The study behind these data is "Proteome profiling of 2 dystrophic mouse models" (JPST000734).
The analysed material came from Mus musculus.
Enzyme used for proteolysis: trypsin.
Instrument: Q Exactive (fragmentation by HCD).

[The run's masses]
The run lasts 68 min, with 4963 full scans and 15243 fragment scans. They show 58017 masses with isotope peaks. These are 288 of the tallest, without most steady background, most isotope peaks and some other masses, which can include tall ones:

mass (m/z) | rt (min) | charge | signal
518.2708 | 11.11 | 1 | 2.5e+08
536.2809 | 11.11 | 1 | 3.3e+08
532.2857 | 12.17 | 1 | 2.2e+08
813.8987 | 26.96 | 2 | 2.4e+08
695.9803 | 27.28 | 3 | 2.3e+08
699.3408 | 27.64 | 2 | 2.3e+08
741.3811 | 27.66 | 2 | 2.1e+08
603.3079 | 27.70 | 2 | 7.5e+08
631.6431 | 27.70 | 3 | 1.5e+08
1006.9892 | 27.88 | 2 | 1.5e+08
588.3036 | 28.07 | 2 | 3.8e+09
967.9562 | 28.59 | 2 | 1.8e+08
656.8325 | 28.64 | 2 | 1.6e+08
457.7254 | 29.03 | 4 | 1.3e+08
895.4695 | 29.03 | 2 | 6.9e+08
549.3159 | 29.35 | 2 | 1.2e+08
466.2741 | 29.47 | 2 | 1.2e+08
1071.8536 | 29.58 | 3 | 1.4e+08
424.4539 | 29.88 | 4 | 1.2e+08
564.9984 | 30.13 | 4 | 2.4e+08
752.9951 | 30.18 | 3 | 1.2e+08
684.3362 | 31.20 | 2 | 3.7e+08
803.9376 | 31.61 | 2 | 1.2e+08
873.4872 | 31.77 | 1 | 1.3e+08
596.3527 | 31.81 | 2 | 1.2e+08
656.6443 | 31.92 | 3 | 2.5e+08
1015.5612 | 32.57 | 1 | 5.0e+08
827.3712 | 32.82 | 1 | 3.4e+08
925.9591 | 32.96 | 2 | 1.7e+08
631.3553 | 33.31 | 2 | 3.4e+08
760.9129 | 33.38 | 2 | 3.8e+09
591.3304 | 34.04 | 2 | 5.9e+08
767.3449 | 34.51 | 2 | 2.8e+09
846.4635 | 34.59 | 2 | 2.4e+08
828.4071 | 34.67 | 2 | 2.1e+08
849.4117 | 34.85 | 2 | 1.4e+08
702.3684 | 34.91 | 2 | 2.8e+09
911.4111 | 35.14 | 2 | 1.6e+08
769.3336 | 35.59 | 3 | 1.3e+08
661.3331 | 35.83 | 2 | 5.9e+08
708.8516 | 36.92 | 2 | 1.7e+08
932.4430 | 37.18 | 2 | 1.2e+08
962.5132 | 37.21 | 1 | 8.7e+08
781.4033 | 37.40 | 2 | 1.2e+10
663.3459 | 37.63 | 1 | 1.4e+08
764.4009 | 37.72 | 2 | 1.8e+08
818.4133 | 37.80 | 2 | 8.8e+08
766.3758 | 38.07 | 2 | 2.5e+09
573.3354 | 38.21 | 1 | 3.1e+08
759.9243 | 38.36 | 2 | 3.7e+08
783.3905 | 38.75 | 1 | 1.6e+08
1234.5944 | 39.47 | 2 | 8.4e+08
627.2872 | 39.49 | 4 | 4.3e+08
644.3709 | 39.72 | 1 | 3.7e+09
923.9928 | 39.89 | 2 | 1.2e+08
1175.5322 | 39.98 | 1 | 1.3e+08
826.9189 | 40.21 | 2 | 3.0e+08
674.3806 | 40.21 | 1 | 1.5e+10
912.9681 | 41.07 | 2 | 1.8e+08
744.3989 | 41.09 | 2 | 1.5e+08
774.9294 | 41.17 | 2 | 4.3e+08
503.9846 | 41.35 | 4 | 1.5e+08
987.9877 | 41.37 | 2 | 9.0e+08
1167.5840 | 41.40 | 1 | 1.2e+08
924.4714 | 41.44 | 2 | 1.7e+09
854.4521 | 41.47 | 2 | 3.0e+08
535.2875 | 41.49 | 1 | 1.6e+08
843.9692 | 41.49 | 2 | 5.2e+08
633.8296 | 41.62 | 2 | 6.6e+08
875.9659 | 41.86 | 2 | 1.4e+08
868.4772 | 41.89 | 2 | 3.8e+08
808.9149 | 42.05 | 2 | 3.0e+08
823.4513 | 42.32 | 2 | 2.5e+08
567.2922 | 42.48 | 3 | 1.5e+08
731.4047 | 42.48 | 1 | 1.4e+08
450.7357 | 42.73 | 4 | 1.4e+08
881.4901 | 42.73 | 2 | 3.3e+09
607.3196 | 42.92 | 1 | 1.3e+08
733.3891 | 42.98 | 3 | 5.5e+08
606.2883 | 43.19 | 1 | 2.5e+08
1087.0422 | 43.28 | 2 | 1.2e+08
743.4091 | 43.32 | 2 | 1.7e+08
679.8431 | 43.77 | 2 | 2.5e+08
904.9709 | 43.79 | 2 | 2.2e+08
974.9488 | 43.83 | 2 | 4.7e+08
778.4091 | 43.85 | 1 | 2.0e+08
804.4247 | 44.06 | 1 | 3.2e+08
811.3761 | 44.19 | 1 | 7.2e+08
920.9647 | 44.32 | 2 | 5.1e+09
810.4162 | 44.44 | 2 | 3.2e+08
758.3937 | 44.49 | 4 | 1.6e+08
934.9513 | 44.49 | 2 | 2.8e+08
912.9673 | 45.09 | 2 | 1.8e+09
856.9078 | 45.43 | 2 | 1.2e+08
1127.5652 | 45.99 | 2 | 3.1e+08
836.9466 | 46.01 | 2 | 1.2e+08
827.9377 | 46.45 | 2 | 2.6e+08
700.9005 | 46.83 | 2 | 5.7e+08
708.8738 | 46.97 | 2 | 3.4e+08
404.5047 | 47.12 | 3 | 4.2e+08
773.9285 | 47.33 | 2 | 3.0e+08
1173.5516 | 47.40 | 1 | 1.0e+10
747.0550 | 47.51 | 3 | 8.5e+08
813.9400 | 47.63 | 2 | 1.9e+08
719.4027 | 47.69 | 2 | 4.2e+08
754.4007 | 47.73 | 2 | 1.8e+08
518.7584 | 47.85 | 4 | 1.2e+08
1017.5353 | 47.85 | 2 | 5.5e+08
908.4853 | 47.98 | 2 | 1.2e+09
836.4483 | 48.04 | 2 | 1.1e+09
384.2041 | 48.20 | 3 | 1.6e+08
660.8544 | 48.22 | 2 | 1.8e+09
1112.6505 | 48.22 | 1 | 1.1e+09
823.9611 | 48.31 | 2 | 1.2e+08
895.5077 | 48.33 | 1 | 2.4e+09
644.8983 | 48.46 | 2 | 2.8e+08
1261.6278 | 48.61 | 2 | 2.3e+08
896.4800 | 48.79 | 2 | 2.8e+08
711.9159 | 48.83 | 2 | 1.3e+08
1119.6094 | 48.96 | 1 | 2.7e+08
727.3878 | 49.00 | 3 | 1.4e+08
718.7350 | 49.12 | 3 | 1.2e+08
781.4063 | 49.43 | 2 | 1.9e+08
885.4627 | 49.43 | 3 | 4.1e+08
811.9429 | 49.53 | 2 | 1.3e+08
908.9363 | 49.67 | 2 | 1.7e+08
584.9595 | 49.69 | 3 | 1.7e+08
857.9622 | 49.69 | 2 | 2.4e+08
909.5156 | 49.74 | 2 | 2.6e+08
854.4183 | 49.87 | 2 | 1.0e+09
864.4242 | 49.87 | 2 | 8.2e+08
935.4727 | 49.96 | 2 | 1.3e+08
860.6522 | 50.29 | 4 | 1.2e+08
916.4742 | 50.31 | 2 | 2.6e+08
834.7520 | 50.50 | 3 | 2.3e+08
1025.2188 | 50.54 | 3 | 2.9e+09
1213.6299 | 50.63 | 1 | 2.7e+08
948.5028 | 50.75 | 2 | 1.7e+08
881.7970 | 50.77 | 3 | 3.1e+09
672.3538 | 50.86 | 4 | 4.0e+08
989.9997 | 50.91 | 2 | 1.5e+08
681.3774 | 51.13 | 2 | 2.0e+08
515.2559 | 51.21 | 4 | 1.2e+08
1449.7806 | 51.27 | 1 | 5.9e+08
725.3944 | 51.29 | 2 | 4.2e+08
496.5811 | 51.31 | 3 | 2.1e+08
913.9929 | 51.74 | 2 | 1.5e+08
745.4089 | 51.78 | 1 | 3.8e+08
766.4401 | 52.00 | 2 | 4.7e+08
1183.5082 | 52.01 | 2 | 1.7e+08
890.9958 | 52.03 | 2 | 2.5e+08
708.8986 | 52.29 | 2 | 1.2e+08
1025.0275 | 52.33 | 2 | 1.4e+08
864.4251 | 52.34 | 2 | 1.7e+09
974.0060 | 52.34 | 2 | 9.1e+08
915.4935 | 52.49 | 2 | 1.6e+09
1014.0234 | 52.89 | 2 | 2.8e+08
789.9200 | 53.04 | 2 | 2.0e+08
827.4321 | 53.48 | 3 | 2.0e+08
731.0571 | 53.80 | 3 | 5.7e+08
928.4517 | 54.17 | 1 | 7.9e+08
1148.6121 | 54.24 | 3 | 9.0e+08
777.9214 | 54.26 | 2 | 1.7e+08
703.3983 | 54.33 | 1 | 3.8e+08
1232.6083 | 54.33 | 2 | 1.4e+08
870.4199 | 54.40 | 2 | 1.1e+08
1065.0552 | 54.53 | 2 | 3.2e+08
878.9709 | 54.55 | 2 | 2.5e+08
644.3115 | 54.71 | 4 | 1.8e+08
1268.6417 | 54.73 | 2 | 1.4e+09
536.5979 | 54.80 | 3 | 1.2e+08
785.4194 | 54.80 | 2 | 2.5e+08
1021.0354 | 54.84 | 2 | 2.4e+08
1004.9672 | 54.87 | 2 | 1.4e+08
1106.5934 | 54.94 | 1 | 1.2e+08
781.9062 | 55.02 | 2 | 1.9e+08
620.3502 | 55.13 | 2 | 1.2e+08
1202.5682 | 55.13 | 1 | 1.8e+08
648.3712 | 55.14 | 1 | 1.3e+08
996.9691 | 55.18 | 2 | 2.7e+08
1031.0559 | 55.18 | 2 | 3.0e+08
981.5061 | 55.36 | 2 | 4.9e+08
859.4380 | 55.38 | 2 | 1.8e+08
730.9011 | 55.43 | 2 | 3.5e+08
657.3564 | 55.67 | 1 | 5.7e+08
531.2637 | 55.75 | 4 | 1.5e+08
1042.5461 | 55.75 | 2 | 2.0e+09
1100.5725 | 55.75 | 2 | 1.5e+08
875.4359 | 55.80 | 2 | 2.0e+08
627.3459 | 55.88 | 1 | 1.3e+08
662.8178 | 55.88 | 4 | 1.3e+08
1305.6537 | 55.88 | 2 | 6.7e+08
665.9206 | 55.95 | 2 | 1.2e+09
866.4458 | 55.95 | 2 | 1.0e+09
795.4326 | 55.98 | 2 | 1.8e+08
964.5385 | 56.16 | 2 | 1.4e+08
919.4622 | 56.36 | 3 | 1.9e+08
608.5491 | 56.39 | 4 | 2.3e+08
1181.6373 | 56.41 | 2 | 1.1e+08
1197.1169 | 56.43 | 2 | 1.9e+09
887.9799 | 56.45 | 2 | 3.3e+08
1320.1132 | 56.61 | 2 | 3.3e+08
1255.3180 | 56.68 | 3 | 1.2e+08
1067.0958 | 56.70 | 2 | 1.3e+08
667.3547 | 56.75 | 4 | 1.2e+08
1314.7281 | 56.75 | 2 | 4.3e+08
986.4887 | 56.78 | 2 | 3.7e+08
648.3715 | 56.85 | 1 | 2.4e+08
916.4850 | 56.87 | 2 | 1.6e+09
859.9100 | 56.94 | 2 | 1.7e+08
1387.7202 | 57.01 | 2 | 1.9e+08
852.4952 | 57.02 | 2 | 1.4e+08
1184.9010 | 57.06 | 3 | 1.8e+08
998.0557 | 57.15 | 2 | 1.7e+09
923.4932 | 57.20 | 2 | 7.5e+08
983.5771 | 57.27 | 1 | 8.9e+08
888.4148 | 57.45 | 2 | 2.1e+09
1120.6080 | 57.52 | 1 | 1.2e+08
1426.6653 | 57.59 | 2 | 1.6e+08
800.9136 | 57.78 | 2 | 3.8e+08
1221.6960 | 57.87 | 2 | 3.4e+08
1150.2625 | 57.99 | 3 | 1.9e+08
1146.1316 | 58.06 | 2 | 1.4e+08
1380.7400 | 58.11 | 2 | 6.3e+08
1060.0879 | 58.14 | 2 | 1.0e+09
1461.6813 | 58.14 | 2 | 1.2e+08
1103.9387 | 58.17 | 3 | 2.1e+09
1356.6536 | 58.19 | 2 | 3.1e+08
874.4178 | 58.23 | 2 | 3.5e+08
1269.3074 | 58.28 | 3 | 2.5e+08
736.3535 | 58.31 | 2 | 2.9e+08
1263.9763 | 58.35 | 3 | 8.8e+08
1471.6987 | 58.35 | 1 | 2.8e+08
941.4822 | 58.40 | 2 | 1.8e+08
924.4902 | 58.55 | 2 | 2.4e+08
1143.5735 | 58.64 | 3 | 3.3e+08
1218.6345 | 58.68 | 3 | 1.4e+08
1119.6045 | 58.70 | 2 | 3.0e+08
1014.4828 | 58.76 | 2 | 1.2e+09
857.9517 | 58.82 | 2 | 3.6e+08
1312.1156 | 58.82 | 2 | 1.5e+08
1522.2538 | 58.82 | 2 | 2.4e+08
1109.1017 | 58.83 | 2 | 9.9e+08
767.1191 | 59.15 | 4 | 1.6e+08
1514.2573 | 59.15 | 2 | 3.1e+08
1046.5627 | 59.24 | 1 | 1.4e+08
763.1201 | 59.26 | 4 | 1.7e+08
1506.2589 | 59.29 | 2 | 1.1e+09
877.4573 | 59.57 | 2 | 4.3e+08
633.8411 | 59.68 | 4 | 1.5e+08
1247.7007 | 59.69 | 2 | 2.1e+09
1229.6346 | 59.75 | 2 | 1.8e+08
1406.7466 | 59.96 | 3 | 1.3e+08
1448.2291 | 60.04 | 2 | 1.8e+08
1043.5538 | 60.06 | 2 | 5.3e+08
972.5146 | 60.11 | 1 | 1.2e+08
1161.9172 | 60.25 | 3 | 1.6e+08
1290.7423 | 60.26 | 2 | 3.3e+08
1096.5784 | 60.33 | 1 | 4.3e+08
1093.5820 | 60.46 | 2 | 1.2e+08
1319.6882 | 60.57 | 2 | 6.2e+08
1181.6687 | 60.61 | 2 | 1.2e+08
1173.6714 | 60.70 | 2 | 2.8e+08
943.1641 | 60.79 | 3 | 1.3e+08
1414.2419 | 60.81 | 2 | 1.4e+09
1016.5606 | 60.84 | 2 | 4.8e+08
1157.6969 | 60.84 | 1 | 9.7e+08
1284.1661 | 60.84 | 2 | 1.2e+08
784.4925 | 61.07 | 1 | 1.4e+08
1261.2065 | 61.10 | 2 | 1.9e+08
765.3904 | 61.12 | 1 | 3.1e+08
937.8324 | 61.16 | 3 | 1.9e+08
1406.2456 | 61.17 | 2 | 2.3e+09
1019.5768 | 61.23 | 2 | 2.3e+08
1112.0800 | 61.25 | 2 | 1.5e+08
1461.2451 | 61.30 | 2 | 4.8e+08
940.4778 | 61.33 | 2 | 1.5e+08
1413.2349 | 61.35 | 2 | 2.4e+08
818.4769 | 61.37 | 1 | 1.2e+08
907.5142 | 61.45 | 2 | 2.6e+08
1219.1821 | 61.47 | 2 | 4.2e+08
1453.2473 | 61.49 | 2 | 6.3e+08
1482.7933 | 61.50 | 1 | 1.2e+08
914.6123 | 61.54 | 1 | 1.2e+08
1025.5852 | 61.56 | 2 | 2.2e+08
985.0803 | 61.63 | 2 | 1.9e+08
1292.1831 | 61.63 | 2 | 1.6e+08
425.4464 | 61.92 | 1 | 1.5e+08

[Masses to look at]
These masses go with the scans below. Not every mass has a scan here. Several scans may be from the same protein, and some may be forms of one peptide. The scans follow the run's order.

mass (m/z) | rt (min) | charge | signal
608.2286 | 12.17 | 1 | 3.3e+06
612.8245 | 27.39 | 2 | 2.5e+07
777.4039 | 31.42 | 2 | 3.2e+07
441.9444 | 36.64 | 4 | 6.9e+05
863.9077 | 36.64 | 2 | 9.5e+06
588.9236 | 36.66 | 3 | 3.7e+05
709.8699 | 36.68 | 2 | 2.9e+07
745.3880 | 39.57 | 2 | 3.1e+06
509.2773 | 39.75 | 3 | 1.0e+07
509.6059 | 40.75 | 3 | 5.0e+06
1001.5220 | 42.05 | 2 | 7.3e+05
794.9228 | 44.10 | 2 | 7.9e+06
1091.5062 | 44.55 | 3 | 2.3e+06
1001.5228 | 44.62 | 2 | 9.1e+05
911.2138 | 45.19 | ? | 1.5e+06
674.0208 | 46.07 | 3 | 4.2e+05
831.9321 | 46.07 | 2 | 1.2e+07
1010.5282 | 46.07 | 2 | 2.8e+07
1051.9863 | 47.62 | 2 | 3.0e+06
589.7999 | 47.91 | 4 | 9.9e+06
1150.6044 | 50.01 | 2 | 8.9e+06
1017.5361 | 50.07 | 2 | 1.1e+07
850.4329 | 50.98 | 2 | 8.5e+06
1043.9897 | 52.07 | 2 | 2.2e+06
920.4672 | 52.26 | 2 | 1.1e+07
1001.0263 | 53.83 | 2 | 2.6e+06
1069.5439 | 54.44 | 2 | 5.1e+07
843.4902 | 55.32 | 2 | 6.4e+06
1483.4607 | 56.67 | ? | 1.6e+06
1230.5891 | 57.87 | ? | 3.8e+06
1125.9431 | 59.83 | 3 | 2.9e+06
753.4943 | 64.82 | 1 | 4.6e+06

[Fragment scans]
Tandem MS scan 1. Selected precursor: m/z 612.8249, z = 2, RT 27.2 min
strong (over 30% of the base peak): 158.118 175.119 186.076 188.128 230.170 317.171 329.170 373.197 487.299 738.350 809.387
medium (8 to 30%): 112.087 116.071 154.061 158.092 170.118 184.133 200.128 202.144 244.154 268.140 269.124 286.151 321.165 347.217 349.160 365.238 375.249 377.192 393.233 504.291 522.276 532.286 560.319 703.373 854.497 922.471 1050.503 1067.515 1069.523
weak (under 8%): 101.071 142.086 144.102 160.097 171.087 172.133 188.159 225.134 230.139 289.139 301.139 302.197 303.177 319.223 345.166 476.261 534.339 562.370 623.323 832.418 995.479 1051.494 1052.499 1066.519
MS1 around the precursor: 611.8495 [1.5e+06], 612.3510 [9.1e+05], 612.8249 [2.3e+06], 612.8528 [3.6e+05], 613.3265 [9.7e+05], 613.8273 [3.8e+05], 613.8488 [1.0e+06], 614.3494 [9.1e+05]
What each peak is: y1 = 175.119, y2 = 303.177, y4 = 487.299, y4++ = 244.154, y6 = 703.373, y7 = 832.418, b1 = 393.233, b2 = 522.276, b3 = 623.323, b4 = 738.350, b5 = 809.387, b6 = 922.471, y1-NH3 = 158.092, y2-NH3 = 286.151, a1 = 365.238, Imm-Q = 101.071, Imm-R-NH3 = 112.087, cleaved tag = 230.170
Match: [TMT6plex]-YETDAIQR [99%]

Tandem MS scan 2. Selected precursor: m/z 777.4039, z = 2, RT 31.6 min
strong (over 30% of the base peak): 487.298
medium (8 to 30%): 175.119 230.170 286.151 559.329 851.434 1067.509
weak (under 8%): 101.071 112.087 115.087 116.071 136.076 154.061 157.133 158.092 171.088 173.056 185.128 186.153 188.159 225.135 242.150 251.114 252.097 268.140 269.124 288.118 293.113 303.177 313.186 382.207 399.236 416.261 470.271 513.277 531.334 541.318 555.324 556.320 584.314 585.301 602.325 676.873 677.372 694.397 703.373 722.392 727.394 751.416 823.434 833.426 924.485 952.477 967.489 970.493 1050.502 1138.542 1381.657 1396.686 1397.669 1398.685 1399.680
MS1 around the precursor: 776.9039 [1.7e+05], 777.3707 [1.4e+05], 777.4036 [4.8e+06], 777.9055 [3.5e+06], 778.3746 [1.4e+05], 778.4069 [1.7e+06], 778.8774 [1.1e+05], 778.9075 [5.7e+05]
Compared with scan 1, the neutral mass is about 329.16 Da heavier. Shared peaks include scan 1's y1, y2, y4 and y6. Shifted by that mass: that scan's b1 to 722.392 (b3 here), b2 to 851.434 (b4 here), b3 to 952.477 (b5 here), b4 to 1067.509 (b6 here), b5 to 1138.542 (b7 here).
What each peak is: y1 = 175.119, y2 = 303.177, y3 = 416.261, y4 = 487.298, y5 = 602.325, y6 = 703.373, b2 = 559.329, b3 = 722.392, b4 = 851.434, b5 = 952.477, b6 = 1067.509, b7 = 1138.542, y1-NH3 = 158.092, y2-NH3 = 286.151, y3-NH3 = 399.236, y4-NH3 = 470.271, y5-H2O = 584.314, y5-NH3 = 585.301, b2-H2O = 541.318, b4-H2O = 833.426, a2 = 531.334, a3 = 694.397, a4 = 823.434, a5 = 924.485, AI-CO internal = 157.133, AI internal = 185.128, IQ internal = 242.150, TDA internal = 288.118, YE internal = 293.113, AIQ internal = 313.186, Imm-Q = 101.071, Imm-R-NH3 = 112.087, Imm-Y = 136.076, cleaved tag = 230.170
Match: [TMT6plex]-TK[Succinyl]YETDAIQR [90%]

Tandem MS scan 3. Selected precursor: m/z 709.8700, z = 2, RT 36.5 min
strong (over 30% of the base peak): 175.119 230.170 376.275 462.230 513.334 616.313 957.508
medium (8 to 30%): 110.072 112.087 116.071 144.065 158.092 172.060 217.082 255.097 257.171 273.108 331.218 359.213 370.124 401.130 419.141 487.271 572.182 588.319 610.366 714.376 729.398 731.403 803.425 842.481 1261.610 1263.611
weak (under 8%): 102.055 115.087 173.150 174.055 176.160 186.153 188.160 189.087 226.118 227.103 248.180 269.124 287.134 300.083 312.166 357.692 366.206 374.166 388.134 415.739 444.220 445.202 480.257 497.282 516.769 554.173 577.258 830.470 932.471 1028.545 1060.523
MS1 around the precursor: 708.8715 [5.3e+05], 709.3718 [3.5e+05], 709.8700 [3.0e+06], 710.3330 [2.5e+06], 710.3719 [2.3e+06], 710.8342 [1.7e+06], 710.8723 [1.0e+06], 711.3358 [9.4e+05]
What each peak is: y1 = 175.119, y4 = 462.230, y5 = 577.258, y7 = 803.425, y8 = 932.471, y9 = 1060.523, b1 = 359.213, b2 = 487.271, b3 = 616.313, b4 = 729.398, b5 = 842.481, b6 = 957.508, b7 = 1028.545, y1-NH3 = 158.092, y2-NH3 = 287.134, y3-NH3 = 374.166, y4-H2O = 444.220, y4-NH3 = 445.202, a1 = 331.218, a3 = 588.319, SE-CO internal = 189.087, SE internal = 217.082, Imm-E = 102.055, Imm-R-NH3 = 112.087, cleaved tag = 230.170
Match: [TMT6plex]-EQELLDASER [99%]

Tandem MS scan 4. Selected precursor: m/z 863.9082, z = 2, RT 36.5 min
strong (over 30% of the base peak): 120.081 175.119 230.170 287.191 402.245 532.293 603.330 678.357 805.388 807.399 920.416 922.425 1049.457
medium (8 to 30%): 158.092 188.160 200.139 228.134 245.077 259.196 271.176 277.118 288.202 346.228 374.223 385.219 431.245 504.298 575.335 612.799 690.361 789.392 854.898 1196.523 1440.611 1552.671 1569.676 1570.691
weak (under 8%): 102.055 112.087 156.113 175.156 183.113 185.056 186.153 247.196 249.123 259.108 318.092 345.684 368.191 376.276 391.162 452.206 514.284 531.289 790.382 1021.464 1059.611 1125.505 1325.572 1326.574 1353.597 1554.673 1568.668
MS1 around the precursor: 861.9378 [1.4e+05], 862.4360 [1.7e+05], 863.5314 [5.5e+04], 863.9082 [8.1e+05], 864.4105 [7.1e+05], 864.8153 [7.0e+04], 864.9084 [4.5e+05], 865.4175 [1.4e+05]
What each peak is: y1 = 175.119, y2 = 288.202, y3 = 402.245, y4 = 531.289, y5 = 678.357, y6 = 807.399, y7 = 922.425, y12 = 1353.597, y13 = 1440.611, b1 = 287.191, b2 = 374.223, b3 = 431.245, b4 = 532.293, b5 = 603.330, b6 = 690.361, b7 = 805.388, b8 = 920.416, b9 = 1049.457, b10 = 1196.523, b11 = 1325.572, y1-NH3 = 158.092, y2-NH3 = 271.176, y3-NH3 = 385.219, y6-H2O = 789.392, b4-H2O = 514.284, a1 = 259.196, a2 = 346.228, a4 = 504.298, a5 = 575.335, a9 = 1021.464, precursor-H2O++ = 854.898, NL-CO internal = 200.139, NL internal = 228.134, DE internal = 245.077, EF-CO internal = 249.123, EF-H2O internal = 259.108, EF internal = 277.118, SDD internal = 318.092, FEN internal = 391.162, Imm-E = 102.055, Imm-R-NH3 = 112.087, Imm-F = 120.081, cleaved tag = 230.170, b11 13C = 1326.574
Match: [TMT6plex]-GSGTASDDEFENLR [99%]

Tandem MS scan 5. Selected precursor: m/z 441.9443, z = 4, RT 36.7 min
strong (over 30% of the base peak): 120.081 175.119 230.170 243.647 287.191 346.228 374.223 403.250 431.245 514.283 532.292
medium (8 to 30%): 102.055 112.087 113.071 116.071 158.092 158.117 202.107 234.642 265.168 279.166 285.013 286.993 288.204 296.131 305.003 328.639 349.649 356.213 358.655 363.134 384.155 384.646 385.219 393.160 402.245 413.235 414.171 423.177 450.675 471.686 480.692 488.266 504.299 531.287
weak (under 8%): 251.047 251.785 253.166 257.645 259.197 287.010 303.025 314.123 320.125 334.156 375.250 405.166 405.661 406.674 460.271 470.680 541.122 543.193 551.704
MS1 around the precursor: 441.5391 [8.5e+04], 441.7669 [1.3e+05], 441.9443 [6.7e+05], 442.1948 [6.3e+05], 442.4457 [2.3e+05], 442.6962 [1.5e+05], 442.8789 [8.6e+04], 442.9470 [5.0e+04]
Against scan 4, the neutral mass is about 37.95 Da heavier. Shared peaks include that scan's b1, b2, b3, b4, y1, y2, y3 and y4.
What each peak is: y1 = 175.119, y2 = 288.204, y3 = 402.245, y4 = 531.287, y6++ = 423.177, y7++ = 480.692, b1 = 287.191, b2 = 374.223, b3 = 431.245, b4 = 532.292, y1-NH3 = 158.092, y3-NH3 = 385.219, y6-H2O++ = 414.171, y7-H2O++ = 471.686, b2-H2O = 356.213, b3-H2O = 413.235, b4-H2O = 514.283, a1 = 259.197, a2 = 346.228, a3 = 403.250, a4 = 504.299, Imm-E = 102.055, Imm-R-NH3 = 112.087, Imm-F = 120.081, cleaved tag = 230.170
Match: [TMT6plex]-GSGTASDDEFENLR with a calcium ion in place of two protons (+37.947 Da) (unlocalised) [90%]

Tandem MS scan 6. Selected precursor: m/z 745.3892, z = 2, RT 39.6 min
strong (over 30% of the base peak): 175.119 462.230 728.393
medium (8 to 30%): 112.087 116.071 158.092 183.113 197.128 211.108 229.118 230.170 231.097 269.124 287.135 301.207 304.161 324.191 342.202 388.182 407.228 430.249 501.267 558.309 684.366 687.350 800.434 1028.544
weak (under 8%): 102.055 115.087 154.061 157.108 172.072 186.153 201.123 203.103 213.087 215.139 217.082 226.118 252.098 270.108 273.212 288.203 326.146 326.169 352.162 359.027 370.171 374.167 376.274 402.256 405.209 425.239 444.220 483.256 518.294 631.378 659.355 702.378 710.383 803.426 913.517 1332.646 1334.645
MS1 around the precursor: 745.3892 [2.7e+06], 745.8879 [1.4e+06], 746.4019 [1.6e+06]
Against scan 3, this peptide measures about 71.04 Da heavier. Recurring here: scan 3's y1, y4 and y7. Moved by the same mass: scan 3's b1 to 430.249 (b2 here), b2 to 558.309 (b3 here), b3 to 687.350 (b4 here), b4 to 800.434 (b5 here), b5 to 913.517 (b6 here).
What each peak is: y1 = 175.119, y2 = 304.161, y4 = 462.230, y7 = 803.426, b1 = 301.207, b2 = 430.249, b3 = 558.309, b4 = 687.350, b5 = 800.434, b6 = 913.517, b7 = 1028.544, y1-H2O = 157.108, y1-NH3 = 158.092, y2-NH3 = 287.135, y3-NH3 = 374.167, y4-H2O = 444.220, a1 = 273.212, a2 = 402.256, a4 = 659.355, LD-CO internal = 201.123, SE internal = 217.082, LD internal = 229.118, LLD internal = 342.202, Imm-E = 102.055, Imm-R-NH3 = 112.087, cleaved tag = 230.170
Match: [TMT6plex]-AEQELLDASER [99%]

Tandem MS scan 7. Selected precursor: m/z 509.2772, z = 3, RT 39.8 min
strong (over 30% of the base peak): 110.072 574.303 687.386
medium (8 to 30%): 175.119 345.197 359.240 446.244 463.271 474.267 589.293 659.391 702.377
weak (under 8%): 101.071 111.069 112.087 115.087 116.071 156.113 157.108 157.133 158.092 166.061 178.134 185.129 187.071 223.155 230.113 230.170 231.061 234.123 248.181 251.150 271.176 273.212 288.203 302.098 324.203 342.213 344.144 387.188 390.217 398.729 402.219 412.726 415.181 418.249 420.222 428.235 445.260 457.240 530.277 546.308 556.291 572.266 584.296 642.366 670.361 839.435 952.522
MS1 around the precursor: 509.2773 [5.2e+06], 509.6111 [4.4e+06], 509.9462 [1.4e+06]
What each peak is: y1 = 175.119, y2 = 288.203, y3 = 359.240, y4 = 474.267, y5 = 589.293, y6 = 702.377, y7 = 839.435, y7++ = 420.222, y8 = 952.522, b1 = 345.197, b2 = 446.244, b3 = 574.303, b4 = 687.386, b5++ = 412.726, b8++ = 584.296, y1-H2O = 157.108, y1-NH3 = 158.092, y2-NH3 = 271.176, y3-NH3 = 342.213, y4-NH3 = 457.240, y5-NH3 = 572.266, b2-H2O = 428.235, b3-H2O = 556.291, b4-NH3 = 670.361, a2 = 418.249, a3 = 546.308, a4 = 659.391, AL-CO internal = 157.133, AL internal = 185.129, DA internal = 187.071, LH-CO internal = 223.155, TQ internal = 230.113, DD internal = 231.061, LH internal = 251.150, DDA internal = 302.098, LDD internal = 344.144, LDDA internal = 415.181, Imm-Q = 101.071, Imm-H = 110.072, Imm-R-NH3 = 112.087, cleaved tag = 230.170
Match: [TMT6plex]-DTQLHLDDALR [99%]

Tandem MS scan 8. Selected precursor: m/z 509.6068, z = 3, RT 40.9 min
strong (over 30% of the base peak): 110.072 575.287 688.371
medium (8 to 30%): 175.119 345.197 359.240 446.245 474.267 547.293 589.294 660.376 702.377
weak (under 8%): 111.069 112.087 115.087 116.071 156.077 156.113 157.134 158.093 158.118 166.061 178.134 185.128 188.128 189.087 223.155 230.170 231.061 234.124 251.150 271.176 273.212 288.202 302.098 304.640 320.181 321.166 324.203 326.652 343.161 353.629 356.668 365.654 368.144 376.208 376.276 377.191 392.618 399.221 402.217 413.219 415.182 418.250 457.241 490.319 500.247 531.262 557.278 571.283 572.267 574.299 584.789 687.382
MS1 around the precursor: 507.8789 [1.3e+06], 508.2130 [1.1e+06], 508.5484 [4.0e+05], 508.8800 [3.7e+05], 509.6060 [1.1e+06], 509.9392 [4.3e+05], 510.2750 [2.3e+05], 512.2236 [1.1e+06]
Against scan 7, the neutral mass is about 0.99 Da heavier. Recurring here: that scan's b1, b2, y1, y2, y3, y4, y5 and y6. Shifted by that mass, divided by the ion's charge: that scan's b3 to 575.287, b4 to 688.371, b5++ to 413.219, b8++ to 584.789.
What each peak is: y1 = 175.119, y2 = 288.202, y3 = 359.240, y4 = 474.267, y5 = 589.294, y6 = 702.377, b1 = 345.197, b2 = 446.245, b3 = 575.287, b4 = 688.371, b5++ = 413.219, b8++ = 584.789, y1-NH3 = 158.093, y2-NH3 = 271.176, y4-NH3 = 457.241, y5-H2O = 571.283, y5-NH3 = 572.267, b3-H2O = 557.278, a2 = 418.250, a3 = 547.293, a4 = 660.376, AL-CO internal = 157.134, AL internal = 185.128, LH-CO internal = 223.155, DD internal = 231.061, LH internal = 251.150, DDA internal = 302.098, LDDA internal = 415.182, Imm-H = 110.072, Imm-R-NH3 = 112.087, cleaved tag = 230.170
Match: [TMT6plex]-DTQ[Deamidated]LHLDDALR [99%]

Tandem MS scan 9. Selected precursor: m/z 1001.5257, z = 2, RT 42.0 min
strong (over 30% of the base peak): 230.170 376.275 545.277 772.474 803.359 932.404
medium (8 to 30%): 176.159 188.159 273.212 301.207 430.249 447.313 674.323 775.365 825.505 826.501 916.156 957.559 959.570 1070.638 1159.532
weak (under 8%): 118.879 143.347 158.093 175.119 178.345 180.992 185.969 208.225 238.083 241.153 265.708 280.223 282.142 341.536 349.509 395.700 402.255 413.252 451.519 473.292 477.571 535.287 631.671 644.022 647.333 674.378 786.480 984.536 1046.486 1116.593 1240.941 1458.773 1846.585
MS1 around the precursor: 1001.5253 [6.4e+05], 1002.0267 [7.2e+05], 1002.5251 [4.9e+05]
What each peak is: y1 = 376.275, y2 = 447.313, y5 = 772.474, y7 = 957.559, y8 = 1070.638, b1 = 301.207, b2 = 430.249, b3 = 545.277, b4 = 674.323, b5 = 803.359, b6 = 932.404, b8 = 1159.532, y6-H2O = 825.505, a1 = 273.212, a2 = 402.255, a5 = 775.365, cleaved tag = 230.170
Match: [TMT6plex]-AEDEEEINAELT[Dehydrated]AK[TMT6plex] [45%]; [TMT6plex]-AEDEEEINAE[Dehydrated]LTAK[TMT6plex] [45%]
These differ only in where the modification sits.

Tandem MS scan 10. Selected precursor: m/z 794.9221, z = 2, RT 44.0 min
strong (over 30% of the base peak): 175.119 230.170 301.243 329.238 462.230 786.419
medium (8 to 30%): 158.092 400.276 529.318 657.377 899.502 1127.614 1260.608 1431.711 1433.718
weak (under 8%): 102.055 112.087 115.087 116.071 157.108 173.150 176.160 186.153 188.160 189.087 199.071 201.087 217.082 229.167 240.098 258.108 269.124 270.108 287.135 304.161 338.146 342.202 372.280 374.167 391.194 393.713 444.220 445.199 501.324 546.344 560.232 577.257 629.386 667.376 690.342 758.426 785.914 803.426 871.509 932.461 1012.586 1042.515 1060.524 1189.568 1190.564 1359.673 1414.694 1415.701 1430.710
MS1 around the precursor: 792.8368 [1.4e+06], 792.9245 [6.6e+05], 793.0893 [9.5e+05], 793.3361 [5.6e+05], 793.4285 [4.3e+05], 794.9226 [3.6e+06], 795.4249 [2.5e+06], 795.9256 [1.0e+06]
Compared with scan 6, the neutral mass is about 99.07 Da heavier. The peaks in common include scan 6's y1, y2, y4 and y7. Moved by the same mass: scan 6's b1 to 400.276 (b2 here), b2 to 529.318 (b3 here), b3 to 657.377 (b4 here), b4 to 786.419 (b5 here), b5 to 899.502 (b6 here).
What each peak is: y1 = 175.119, y2 = 304.161, y3 = 391.194, y4 = 462.230, y5 = 577.257, y6 = 690.342, y7 = 803.426, y8 = 932.461, y9 = 1060.524, y10 = 1189.568, y11 = 1260.608, b1 = 329.238, b2 = 400.276, b3 = 529.318, b4 = 657.377, b5 = 786.419, b6 = 899.502, b7 = 1012.586, b8 = 1127.614, y1-H2O = 157.108, y1-NH3 = 158.092, y2-NH3 = 287.135, y3-NH3 = 374.167, y4-H2O = 444.220, y5-NH3 = 560.232, y9-H2O = 1042.515, a1 = 301.243, a2 = 372.280, a3 = 501.324, a4 = 629.386, a5 = 758.426, a6 = 871.509, precursor-H2O++ = 785.914, SE-CO internal = 189.087, SE-H2O internal = 199.071, AE internal = 201.087, SE internal = 217.082, EQ-H2O internal = 240.098, EQ internal = 258.108, LLD internal = 342.202, Imm-E = 102.055, Imm-R-NH3 = 112.087, cleaved tag = 230.170, y10 13C = 1190.564
Match: [TMT6plex]-VAEQELLDASER [99%]

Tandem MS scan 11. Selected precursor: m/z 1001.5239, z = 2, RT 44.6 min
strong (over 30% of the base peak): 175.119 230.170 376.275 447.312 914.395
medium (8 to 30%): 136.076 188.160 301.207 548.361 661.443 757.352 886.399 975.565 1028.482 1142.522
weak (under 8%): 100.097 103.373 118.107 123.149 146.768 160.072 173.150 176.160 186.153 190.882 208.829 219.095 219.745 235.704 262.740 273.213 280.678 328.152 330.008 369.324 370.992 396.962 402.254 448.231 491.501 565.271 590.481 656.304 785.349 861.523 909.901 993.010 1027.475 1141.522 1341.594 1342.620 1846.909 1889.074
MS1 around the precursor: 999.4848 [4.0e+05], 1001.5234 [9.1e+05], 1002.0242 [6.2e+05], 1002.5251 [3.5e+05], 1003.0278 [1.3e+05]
What each peak is: y1 = 376.275, y2 = 447.312, y3 = 548.361, y4 = 661.443, y6 = 861.523, y7 = 975.565, b1 = 301.207, b4 = 656.304, b5 = 785.349, b6 = 914.395, b7 = 1027.475, b8 = 1141.522, b10 = 1341.594, a1 = 273.213, a2 = 402.254, a5 = 757.352, a6 = 886.399, precursor-NH3++ = 993.010, cleaved tag = 230.170
Match: [TMT6plex]-AED[Dehydrated]EEEINAELTAK[TMT6plex] [70%]; [TMT6plex]-AE[Dehydrated]DEEEINAELTAK[TMT6plex] [10%]; [TMT6plex]-AEDE[Dehydrated]EEINAELTAK[TMT6plex] [10%]
These differ only in where the modification sits.

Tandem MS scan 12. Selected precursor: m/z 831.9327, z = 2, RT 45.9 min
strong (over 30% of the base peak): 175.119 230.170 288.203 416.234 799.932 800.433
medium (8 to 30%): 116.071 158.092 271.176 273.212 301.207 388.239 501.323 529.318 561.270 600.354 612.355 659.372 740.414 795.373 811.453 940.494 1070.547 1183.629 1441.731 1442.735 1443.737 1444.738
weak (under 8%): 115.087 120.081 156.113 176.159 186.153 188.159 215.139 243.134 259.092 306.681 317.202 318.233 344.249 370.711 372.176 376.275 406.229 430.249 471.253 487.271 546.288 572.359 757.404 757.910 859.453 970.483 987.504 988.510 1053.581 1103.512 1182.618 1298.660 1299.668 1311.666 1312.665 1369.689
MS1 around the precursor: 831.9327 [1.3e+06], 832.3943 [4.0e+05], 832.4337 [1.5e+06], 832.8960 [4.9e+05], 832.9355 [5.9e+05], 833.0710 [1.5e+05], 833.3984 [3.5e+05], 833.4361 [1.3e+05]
What each peak is: y1 = 175.119, y2 = 288.203, y4 = 546.288, y5 = 659.372, y7 = 859.453, y8 = 987.504, b1 = 301.207, b2 = 416.234, b3 = 529.318, y1-NH3 = 158.092, y2-NH3 = 271.176, y8-NH3 = 970.483, y9-CH4SO = 1070.547, y10-CH4SO = 1183.629, y11-CH4SO = 1298.660, b4-CH4SO = 612.355, b5-CH4SO = 740.414, b6-CH4SO = 811.453, b7-CH4SO = 940.494, b8-CH4SO = 1053.581, b9-CH4SO = 1182.618, b10-CH4SO = 1311.666, a1 = 273.212, a2 = 388.239, a3 = 501.323, precursor-CH4SO++ = 799.932, EIE internal = 372.176, cleaved tag = 230.170, precursor-CH4SO++ 13C = 800.433, y8 13C = 988.510, y11-CH4SO 13C = 1299.668, b10-CH4SO 13C = 1312.665
Match: [TMT6plex]-AN[Deamidated]LM[Oxidation]QAEIEELR [99%]

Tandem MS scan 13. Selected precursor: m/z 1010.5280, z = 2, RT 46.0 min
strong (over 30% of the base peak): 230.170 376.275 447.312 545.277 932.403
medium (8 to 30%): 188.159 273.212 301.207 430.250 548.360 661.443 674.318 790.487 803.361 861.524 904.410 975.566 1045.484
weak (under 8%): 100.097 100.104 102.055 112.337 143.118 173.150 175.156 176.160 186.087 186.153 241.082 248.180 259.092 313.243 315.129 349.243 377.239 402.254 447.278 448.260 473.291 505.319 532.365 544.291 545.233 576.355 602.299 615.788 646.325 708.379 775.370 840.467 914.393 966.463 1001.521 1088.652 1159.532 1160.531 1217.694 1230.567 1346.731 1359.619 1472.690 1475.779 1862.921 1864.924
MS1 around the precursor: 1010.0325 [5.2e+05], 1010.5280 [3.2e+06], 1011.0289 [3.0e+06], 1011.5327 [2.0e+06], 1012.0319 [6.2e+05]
What each peak is: y1 = 376.275, y2 = 447.312, y3 = 548.360, y4 = 661.443, y5 = 790.487, y6 = 861.524, y7 = 975.566, y8 = 1088.652, y9 = 1217.694, y10 = 1346.731, y11 = 1475.779, b1 = 301.207, b2 = 430.250, b3 = 545.277, b4 = 674.318, b5 = 803.361, b6 = 932.403, b7 = 1045.484, b8 = 1159.532, b9 = 1230.567, b10 = 1359.619, b11 = 1472.690, b6-H2O = 914.393, a1 = 273.212, a2 = 402.254, a4 = 646.325, a5 = 775.370, a6 = 904.410, precursor-H2O++ = 1001.521, NA internal = 186.087, EE-H2O internal = 241.082, EE internal = 259.092, NAE internal = 315.129, Imm-E = 102.055, cleaved tag = 230.170, b8 13C = 1160.531
Match: [TMT6plex]-AEDEEEINAELTAK[TMT6plex] [99%]

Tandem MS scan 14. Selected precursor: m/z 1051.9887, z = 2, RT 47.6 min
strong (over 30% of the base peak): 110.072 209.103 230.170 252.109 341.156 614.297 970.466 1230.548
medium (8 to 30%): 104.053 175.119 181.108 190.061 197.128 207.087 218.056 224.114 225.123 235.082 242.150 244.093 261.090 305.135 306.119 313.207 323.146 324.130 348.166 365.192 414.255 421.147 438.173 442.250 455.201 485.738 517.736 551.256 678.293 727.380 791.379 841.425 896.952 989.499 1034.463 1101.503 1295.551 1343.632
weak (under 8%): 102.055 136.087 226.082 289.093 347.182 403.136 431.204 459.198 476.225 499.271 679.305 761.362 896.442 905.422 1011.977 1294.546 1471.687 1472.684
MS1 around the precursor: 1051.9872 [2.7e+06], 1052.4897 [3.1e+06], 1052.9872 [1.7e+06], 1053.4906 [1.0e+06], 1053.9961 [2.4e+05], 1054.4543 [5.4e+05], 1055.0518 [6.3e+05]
What each peak is: y3 = 341.156, y4 = 455.201, b4 = 678.293, b5 = 791.379, b6 = 905.422, b7 = 1034.463, b9 = 1294.546, y3-H2O = 323.146, y3-NH3 = 324.130, y4-NH3 = 438.173, y5-NH3 = 551.256, b2-CH4SO = 442.250, b3-CH4SO = 499.271, b4-CH4SO = 614.297, b5-CH4SO = 727.380, b6-CH4SO = 841.425, b7-CH4SO = 970.466, b8-CH4SO = 1101.503, b9-CH4SO = 1230.548, b10-CH4SO = 1343.632, b11-CH4SO = 1471.687, LNH internal = 365.192, Imm-E = 102.055, Imm-M = 104.053, Imm-H = 110.072, cleaved tag = 230.170, b9 13C = 1295.551, b11-CH4SO 13C = 1472.684
Match: [TMT6plex]-M[Oxidation]EGDLNEMEIQLNHAN [90%]

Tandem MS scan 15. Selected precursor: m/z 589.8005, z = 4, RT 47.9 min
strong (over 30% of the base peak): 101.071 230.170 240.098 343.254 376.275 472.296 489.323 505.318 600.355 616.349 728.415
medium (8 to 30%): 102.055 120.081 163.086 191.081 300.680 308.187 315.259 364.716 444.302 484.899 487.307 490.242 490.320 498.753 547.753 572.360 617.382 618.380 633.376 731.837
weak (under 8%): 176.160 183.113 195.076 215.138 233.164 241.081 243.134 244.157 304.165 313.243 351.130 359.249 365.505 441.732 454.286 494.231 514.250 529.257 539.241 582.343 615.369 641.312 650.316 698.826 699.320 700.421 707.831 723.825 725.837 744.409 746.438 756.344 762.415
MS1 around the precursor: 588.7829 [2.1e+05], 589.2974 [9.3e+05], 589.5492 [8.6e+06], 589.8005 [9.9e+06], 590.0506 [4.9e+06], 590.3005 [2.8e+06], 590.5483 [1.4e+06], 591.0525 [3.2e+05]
What each peak is: y1 = 376.275, y2 = 505.318, y3 = 633.376, y4 = 762.415, y9++ = 650.316, y10++ = 707.831, b1 = 343.254, b2 = 472.296, b3 = 600.355, b4 = 728.415, y1-NH3 = 359.249, y2-H2O = 487.307, y2-H2O++ = 244.157, y3-H2O = 615.369, y3-NH3 = 616.349, y3-H2O++ = 308.187, y4-H2O = 744.409, y9-H2O++ = 641.312, y10-H2O++ = 698.826, y10-NH3++ = 699.320, y11-H2O++ = 756.344, b2-H2O = 454.286, b3-H2O = 582.343, a1 = 315.259, a2 = 444.302, a3 = 572.360, a4 = 700.421, LE-CO internal = 215.138, LE internal = 243.134, Imm-Q = 101.071, Imm-E = 102.055, cleaved tag = 230.170
Match: [TMT6plex]-LEQQVDDLEGSLEQEK[TMT6plex], carrying a potassium ion in place of a proton (+37.956 Da) at an undetermined site [90%]

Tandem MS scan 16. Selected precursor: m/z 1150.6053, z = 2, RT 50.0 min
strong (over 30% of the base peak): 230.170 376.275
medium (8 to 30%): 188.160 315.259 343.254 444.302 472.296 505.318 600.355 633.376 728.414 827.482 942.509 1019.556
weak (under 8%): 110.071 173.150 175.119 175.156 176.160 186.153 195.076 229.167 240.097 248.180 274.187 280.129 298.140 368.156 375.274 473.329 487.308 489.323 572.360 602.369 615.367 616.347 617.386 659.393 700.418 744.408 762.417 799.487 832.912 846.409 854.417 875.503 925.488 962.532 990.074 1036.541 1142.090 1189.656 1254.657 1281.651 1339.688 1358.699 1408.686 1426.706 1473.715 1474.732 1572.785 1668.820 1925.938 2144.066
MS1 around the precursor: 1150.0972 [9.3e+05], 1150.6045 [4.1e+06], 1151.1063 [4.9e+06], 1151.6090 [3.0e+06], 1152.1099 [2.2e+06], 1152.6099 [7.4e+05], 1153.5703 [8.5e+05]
Compared with scan 15, this peptide measures about 55.98 Da lighter. Shared peaks include that scan's b1, b2, b3, b4, y1, y2, y3 and y4.
What each peak is: y1 = 376.275, y2 = 505.318, y3 = 633.376, y4 = 762.417, y5 = 875.503, y6 = 962.532, y7 = 1019.556, y10 = 1358.699, y11 = 1473.715, y12 = 1572.785, b1 = 343.254, b2 = 472.296, b3 = 600.355, b4 = 728.414, b5 = 827.482, b6 = 942.509, b9 = 1281.651, y2-H2O = 487.308, y3-H2O = 615.367, y3-NH3 = 616.347, y4-H2O = 744.408, b6-NH3 = 925.488, b11-NH3 = 1408.686, a1 = 315.259, a2 = 444.302, a3 = 572.360, a4 = 700.418, a5 = 799.487, precursor-NH3++ = 1142.090, cleaved tag = 230.170
Match: [TMT6plex]-LEQQVDD[Dehydrated]LEGSLEQEK[TMT6plex] [75%]; [TMT6plex]-LEQQVDDLE[Dehydrated]GSLEQEK[TMT6plex] [10%]
These differ only in where the modification sits.

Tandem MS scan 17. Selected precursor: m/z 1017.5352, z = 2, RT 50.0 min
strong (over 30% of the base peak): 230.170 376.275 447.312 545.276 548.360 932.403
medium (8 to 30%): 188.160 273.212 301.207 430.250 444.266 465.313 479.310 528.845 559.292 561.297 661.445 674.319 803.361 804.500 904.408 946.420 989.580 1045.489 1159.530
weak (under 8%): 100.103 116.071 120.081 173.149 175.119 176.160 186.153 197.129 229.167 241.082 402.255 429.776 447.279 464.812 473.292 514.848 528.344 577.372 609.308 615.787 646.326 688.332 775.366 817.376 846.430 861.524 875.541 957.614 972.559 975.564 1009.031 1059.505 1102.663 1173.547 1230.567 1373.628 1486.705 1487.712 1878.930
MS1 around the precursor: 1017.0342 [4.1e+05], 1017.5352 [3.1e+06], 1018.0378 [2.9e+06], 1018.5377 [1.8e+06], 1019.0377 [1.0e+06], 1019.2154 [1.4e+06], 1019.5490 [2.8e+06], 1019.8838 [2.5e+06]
Against scan 13, the neutral mass is about 14.01 Da heavier. Recurring here: scan 13's b6, b7, b8, b9, y1, y2, y3 and y4. Shifted by that mass: that scan's b10 to 1373.628, b11 to 1486.705, y5 to 804.500, y6 to 875.541, y7 to 989.580.
What each peak is: y1 = 376.275, y2 = 447.312, y3 = 548.360, y4 = 661.445, y5 = 804.500, y6 = 875.541, y7 = 989.580, y8 = 1102.663, b1 = 301.207, b2 = 430.250, b3 = 545.276, b4 = 674.319, b5 = 803.361, b6 = 932.403, b7 = 1045.489, b8 = 1159.530, b9 = 1230.567, b10 = 1373.628, b11 = 1486.705, y7-NH3 = 972.559, a1 = 273.212, a2 = 402.255, a4 = 646.326, a5 = 775.366, a6 = 904.408, cleaved tag = 230.170, b11 13C = 1487.712
Match: [TMT6plex]-AEDEEEINAE[Methyl]LTAK[TMT6plex] [90%]

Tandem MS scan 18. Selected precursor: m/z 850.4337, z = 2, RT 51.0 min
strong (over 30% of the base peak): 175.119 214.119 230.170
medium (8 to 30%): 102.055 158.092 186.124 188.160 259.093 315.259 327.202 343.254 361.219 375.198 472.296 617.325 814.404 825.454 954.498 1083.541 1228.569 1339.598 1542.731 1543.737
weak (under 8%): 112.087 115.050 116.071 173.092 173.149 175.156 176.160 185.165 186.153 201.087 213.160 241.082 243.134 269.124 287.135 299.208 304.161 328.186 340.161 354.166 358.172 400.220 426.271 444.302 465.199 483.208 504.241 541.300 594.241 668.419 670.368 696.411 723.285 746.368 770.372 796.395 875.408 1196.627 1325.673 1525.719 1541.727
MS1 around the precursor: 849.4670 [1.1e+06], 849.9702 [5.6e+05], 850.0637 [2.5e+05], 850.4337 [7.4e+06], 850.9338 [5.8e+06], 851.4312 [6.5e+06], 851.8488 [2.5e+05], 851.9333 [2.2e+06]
What each peak is: y1 = 175.119, y2 = 304.161, y3 = 375.198, y4 = 504.241, y5 = 617.325, y6 = 746.368, y7 = 875.408, y10 = 1228.569, b1 = 343.254, b2 = 472.296, b4 = 696.411, b5 = 825.454, b6 = 954.498, b7 = 1083.541, b8 = 1196.627, b9 = 1325.673, y1-NH3 = 158.092, y2-NH3 = 287.135, y3-NH3 = 358.172, y11-H2O = 1339.598, a1 = 315.259, a2 = 444.302, a4 = 668.419, EA-CO internal = 173.092, EA internal = 201.087, EE[Dehydrated] internal = 241.082, LE internal = 243.134, EE internal = 259.093, EE[Dehydrated]L internal = 354.166, EE[Dehydrated]LE internal = 483.208, Imm-E = 102.055, Imm-R-NH3 = 112.087, cleaved tag = 230.170
Match: [TMT6plex]-IEE[Dehydrated]LEEEIEAER [45%]; [TMT6plex]-IEE[Dehydrated]LEEELEAER [45%]
These differ only by I and L, which have the same mass.

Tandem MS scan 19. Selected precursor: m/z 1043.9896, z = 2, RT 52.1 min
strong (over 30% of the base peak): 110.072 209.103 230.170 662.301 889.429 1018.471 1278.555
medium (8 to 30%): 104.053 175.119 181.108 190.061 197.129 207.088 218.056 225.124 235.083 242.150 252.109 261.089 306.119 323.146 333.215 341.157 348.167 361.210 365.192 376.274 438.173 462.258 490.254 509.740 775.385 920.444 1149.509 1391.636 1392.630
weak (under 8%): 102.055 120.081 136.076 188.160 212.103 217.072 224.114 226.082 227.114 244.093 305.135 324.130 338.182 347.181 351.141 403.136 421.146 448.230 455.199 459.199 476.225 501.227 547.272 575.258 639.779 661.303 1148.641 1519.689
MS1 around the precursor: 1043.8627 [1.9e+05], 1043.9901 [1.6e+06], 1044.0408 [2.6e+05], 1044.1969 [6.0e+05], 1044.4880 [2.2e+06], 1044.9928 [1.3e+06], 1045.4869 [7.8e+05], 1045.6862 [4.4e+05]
Relative to scan 14, the neutral mass is about 16.00 Da lighter. The peaks in common include scan 14's y3 and y4. Shifted by that mass: that scan's b4 to 662.301, b5 to 775.385, b6 to 889.429, b7 to 1018.471, b9 to 1278.555.
What each peak is: y3 = 341.157, y4 = 455.199, b1 = 361.210, b2 = 490.254, b3 = 547.272, b4 = 662.301, b5 = 775.385, b6 = 889.429, b7 = 1018.471, b8 = 1149.509, b9 = 1278.555, b10 = 1391.636, b11 = 1519.689, y3-H2O = 323.146, y3-NH3 = 324.130, y4-NH3 = 438.173, a1 = 333.215, a2 = 462.258, HA-CO internal = 181.108, HA internal = 209.103, NH-CO internal = 224.114, NE-H2O internal = 226.082, IQ internal = 242.150, NE internal = 244.093, NH internal = 252.109, EM internal = 261.089, LNH internal = 365.192, Imm-E = 102.055, Imm-M = 104.053, Imm-H = 110.072, cleaved tag = 230.170, b10 13C = 1392.630
Match: [TMT6plex]-MEGDLNEMEIQLNHAN [99%]

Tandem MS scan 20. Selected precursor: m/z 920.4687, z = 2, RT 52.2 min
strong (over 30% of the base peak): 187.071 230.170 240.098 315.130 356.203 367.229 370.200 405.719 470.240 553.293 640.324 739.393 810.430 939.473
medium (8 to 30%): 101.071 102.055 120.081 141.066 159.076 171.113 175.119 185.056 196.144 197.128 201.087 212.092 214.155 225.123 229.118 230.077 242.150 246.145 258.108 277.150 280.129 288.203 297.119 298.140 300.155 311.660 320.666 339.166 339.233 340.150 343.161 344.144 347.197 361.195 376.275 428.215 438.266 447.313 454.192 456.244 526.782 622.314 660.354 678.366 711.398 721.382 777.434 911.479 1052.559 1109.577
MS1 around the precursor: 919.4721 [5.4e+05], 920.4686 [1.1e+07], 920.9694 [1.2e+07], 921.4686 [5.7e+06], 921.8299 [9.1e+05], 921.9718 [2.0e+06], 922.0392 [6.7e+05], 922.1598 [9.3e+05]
What each peak is: y2 = 246.145, b1 = 367.229, b2 = 438.266, b3 = 553.293, b4 = 640.324, b5 = 739.393, b6 = 810.430, b7 = 939.473, b7++ = 470.240, b8 = 1052.559, b8++ = 526.782, b9 = 1109.577, y2-NH3 = 229.118, y3-H2O = 343.161, y3-NH3 = 344.144, y4-H2O = 456.244, b4-H2O = 622.314, b5-H2O = 721.382, a1 = 339.233, a5 = 711.398, a7 = 911.479, AD-CO internal = 159.076, VA internal = 171.113, AD internal = 187.071, AE internal = 201.087, QI-CO internal = 214.155, DN internal = 230.077, EQ-H2O internal = 240.098, QI internal = 242.150, EQ internal = 258.108, GEQ-H2O internal = 297.119, VAE internal = 300.155, GEQ internal = 315.130, LGEQ internal = 428.215, Imm-Q = 101.071, Imm-E = 102.055, cleaved tag = 230.170
Match: [TMT6plex]-HADSVAELGEQIDNL [99%]

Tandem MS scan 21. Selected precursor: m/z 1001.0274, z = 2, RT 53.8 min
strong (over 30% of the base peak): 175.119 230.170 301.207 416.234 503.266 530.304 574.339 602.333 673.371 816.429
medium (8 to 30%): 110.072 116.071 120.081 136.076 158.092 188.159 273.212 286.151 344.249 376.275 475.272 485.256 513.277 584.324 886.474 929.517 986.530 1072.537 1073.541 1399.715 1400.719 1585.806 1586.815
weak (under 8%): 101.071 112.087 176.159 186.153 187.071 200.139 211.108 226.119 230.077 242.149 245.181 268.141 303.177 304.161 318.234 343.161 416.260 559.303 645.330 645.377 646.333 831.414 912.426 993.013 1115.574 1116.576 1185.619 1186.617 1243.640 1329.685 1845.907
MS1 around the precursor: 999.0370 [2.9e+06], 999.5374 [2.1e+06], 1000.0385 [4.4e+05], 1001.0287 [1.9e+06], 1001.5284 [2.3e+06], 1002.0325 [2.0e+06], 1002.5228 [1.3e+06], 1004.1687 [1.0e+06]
What each peak is: y1 = 175.119, y2 = 303.177, y3 = 416.260, y4 = 530.304, y5 = 645.330, y7 = 886.474, y9 = 1072.537, y10 = 1185.619, b1 = 301.207, b2 = 416.234, b6 = 816.429, b7 = 929.517, b8 = 986.530, b9 = 1115.574, b10 = 1243.640, y1-NH3 = 158.092, y2-NH3 = 286.151, y4-NH3 = 513.277, a1 = 273.212, GE internal = 187.071, DN internal = 230.077, QI internal = 242.149, IDN internal = 343.161, Imm-Q = 101.071, Imm-R-NH3 = 112.087, cleaved tag = 230.170, y9 13C = 1073.541, b9 13C = 1116.576, y10 13C = 1186.617
Match: [TMT6plex]-ADTVAELGEQIDNLQR [99%]

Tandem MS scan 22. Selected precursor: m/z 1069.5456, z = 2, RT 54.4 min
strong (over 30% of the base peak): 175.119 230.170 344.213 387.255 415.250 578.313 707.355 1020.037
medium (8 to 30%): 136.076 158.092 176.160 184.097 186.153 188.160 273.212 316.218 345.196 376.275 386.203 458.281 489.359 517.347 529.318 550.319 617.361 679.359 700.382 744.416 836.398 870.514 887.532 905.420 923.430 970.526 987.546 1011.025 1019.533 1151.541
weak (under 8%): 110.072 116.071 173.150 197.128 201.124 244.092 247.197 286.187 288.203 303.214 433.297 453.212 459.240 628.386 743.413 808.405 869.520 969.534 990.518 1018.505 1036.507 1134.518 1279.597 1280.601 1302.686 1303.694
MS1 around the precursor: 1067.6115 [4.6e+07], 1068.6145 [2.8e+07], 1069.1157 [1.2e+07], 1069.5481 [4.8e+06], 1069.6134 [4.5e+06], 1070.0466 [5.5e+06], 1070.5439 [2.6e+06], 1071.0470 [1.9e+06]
What each peak is: y1 = 175.119, y4 = 617.361, y7 = 987.546, y10 = 1302.686, b1 = 344.213, b2 = 415.250, b3 = 578.313, b4 = 707.355, b5 = 836.398, b6 = 923.430, b7 = 1036.507, b8 = 1151.541, b9 = 1279.597, y1-NH3 = 158.092, y2-NH3 = 386.203, y7-H2O = 969.534, y7-NH3 = 970.526, b6-H2O = 905.420, b7-H2O = 1018.505, b8-NH3 = 1134.518, a1 = 316.218, a2 = 387.255, a3 = 550.319, a4 = 679.359, a5 = 808.405, SL internal = 201.124, DQ internal = 244.092, Imm-Y = 136.076, cleaved tag = 230.170, b9 13C = 1280.601, y10 13C = 1303.694
Match: [TMT6plex]-NAYEESLDQLETLK[Succinyl]R [30%]

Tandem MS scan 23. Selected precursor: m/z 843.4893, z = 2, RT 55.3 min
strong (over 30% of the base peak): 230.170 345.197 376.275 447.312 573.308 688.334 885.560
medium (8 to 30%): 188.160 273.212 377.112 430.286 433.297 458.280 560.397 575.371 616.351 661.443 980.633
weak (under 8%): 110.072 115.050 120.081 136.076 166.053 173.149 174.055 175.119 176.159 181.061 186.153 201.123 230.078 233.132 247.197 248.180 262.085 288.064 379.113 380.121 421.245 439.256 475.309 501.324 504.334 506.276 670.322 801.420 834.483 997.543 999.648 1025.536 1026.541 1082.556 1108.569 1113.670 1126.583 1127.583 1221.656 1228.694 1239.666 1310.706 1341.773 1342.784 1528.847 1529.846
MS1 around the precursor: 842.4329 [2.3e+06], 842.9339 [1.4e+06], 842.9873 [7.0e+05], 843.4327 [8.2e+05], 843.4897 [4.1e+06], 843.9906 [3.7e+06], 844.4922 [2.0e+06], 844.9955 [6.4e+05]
What each peak is: y1 = 376.275, y2 = 447.312, y3 = 560.397, y4 = 661.443, y6 = 885.560, y8 = 1113.670, y9 = 1228.694, y10 = 1341.773, b1 = 345.197, b2 = 458.280, b3 = 573.308, b4 = 688.334, b5 = 801.420, b7 = 1025.536, b8 = 1126.583, b9 = 1239.666, b10 = 1310.706, y7-H2O = 980.633, b4-H2O = 670.322, b8-H2O = 1108.569, b9-H2O = 1221.656, a2 = 430.286, a7 = 997.543, precursor-H2O++ = 834.483, LE[Dehydrated]LT internal = 439.256, cleaved tag = 230.170, b7 13C = 1026.541, b8 13C = 1127.583, y10 13C = 1342.784
Match: [TMT6plex]-DIDDLE[Dehydrated]LTLAK[TMT6plex] [90%]

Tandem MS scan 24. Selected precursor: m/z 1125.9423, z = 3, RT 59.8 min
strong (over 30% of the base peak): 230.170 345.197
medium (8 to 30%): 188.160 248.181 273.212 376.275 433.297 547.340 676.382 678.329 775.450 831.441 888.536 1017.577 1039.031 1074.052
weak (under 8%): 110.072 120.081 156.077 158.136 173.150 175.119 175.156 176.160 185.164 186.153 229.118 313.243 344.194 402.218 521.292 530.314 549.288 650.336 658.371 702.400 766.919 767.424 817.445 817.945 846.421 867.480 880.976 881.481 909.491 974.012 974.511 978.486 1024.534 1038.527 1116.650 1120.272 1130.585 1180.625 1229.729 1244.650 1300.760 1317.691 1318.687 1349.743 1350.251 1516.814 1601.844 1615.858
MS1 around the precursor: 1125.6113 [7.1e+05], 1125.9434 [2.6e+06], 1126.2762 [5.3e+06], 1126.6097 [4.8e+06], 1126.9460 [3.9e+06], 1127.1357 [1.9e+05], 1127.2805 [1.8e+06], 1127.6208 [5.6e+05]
What each peak is: y1 = 376.275, y2 = 433.297, y3 = 547.340, y4 = 676.382, y5 = 775.450, y6 = 888.536, y7 = 1017.577, y8 = 1116.650, y9 = 1229.729, y10 = 1300.760, y21++ = 1349.743, b1 = 345.197, b2 = 402.218, b3 = 549.288, b4 = 678.329, b6 = 846.421, b9++ = 702.400, b10++ = 766.919, b11++ = 831.441, b12++ = 880.976, b13++ = 909.491, b14++ = 974.012, b15++ = 1038.527, b16++ = 1074.052, b17++ = 1130.585, b19++ = 1244.650, y3-NH3 = 530.314, y4-H2O = 658.371, a3 = 521.292, a4 = 650.336, precursor-NH3+++ = 1120.272, EV internal = 229.118, Imm-F = 120.081, cleaved tag = 230.170, b10++ 13C = 767.424, b12++ 13C = 881.481, b14++ 13C = 974.511, b15++ 13C = 1039.031, y21++ 13C = 1350.251
Match: [TMT6plex]-N[Deamidated]GFEPASLK[TMT6plex]EEVGEEAIVELVENGK[TMT6plex] [99%]

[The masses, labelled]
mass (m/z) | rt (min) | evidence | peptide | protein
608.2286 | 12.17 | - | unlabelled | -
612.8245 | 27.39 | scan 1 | [TMT6plex]-YETDAIQR | Myh4 (or a close relative)
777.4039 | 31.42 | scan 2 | [TMT6plex]-TK[Succinyl]YETDAIQR | Myh4 (or a close relative)
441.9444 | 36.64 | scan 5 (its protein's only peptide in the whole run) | [TMT6plex]-GSGTASDDEFENLR, carrying a calcium ion in place of two protons (+37.947 Da) at an undetermined site | Huwe1 (rests on one peptide)
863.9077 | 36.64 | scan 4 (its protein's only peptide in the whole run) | [TMT6plex]-GSGTASDDEFENLR | Huwe1 (rests on one peptide)
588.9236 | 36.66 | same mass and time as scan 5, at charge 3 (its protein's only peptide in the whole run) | [TMT6plex]-GSGTASDDEFENLR and a calcium ion in place of two protons (+37.947 Da), position not fixed by the fragments | Huwe1 (rests on one peptide)
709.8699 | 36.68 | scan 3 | [TMT6plex]-EQELLDASER | Myh4 (or a close relative)
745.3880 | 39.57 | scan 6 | [TMT6plex]-AEQELLDASER | Myh4 (or a close relative)
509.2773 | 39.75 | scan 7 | [TMT6plex]-DTQLHLDDALR | Myh4 (or a close relative)
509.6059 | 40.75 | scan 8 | [TMT6plex]-DTQ[Deamidated]LHLDDALR | Myh4 (or a close relative)
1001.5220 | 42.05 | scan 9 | [TMT6plex]-AEDEEEINAELT[Dehydrated]AK[TMT6plex] (site uncertain) | Myh4 (or a close relative)
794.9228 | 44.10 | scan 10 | [TMT6plex]-VAEQELLDASER | Myh4
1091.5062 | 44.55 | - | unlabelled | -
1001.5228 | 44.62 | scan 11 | [TMT6plex]-AED[Dehydrated]EEEINAELTAK[TMT6plex] (site uncertain) | Myh4 (or a close relative)
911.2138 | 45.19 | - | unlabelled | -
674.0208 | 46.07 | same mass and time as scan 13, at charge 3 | [TMT6plex]-AEDEEEINAELTAK[TMT6plex] | Myh4 (or a close relative)
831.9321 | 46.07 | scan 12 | [TMT6plex]-AN[Deamidated]LM[Oxidation]QAEIEELR | Myh4
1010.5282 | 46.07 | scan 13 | [TMT6plex]-AEDEEEINAELTAK[TMT6plex] | Myh4 (or a close relative)
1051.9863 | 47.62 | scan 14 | [TMT6plex]-M[Oxidation]EGDLNEMEIQLNHAN | Myh4 (or a close relative)
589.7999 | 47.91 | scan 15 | [TMT6plex]-LEQQVDDLEGSLEQEK[TMT6plex], carrying a potassium ion in place of a proton (+37.956 Da) at an undetermined site | Myh4 (or a close relative)
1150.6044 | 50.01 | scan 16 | [TMT6plex]-LEQQVDD[Dehydrated]LEGSLEQEK[TMT6plex] (site uncertain) | Myh4 (or a close relative)
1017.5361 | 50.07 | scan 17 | [TMT6plex]-AEDEEEINAE[Methyl]LTAK[TMT6plex] | Myh4 (or a close relative)
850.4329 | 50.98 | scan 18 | [TMT6plex]-IEE[Dehydrated]LEEEIEAER (I or L uncertain) | Myh4 (or a close relative)
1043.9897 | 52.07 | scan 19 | [TMT6plex]-MEGDLNEMEIQLNHAN | Myh4 (or a close relative)
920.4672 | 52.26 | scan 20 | [TMT6plex]-HADSVAELGEQIDNL | Myh4 (or a close relative)
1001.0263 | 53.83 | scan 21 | [TMT6plex]-ADTVAELGEQIDNLQR | a variant or close relative of Myh4
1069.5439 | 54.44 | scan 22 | [TMT6plex]-NAYEESLDQLETLK[Succinyl]R (only a guess) | Myh4 (or a close relative), if the peptide is right
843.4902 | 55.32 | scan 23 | [TMT6plex]-DIDDLE[Dehydrated]LTLAK[TMT6plex] | Myh4 (or a close relative)
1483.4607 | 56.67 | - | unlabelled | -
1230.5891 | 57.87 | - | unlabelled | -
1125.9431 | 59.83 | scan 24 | [TMT6plex]-N[Deamidated]GFEPASLK[TMT6plex]EEVGEEAIVELVENGK[TMT6plex] | Myh9
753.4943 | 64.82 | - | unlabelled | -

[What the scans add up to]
- Scans 1, 2, 3, 6, 7, 8, 9, 10, 11, 12, 13, 14, 15, 16, 17, 18, 19, 20, 21 and 23: 14 peptides of Myosin-4 (Myh4, Q5SX39) or of its close relatives. Scan 22 may belong here too.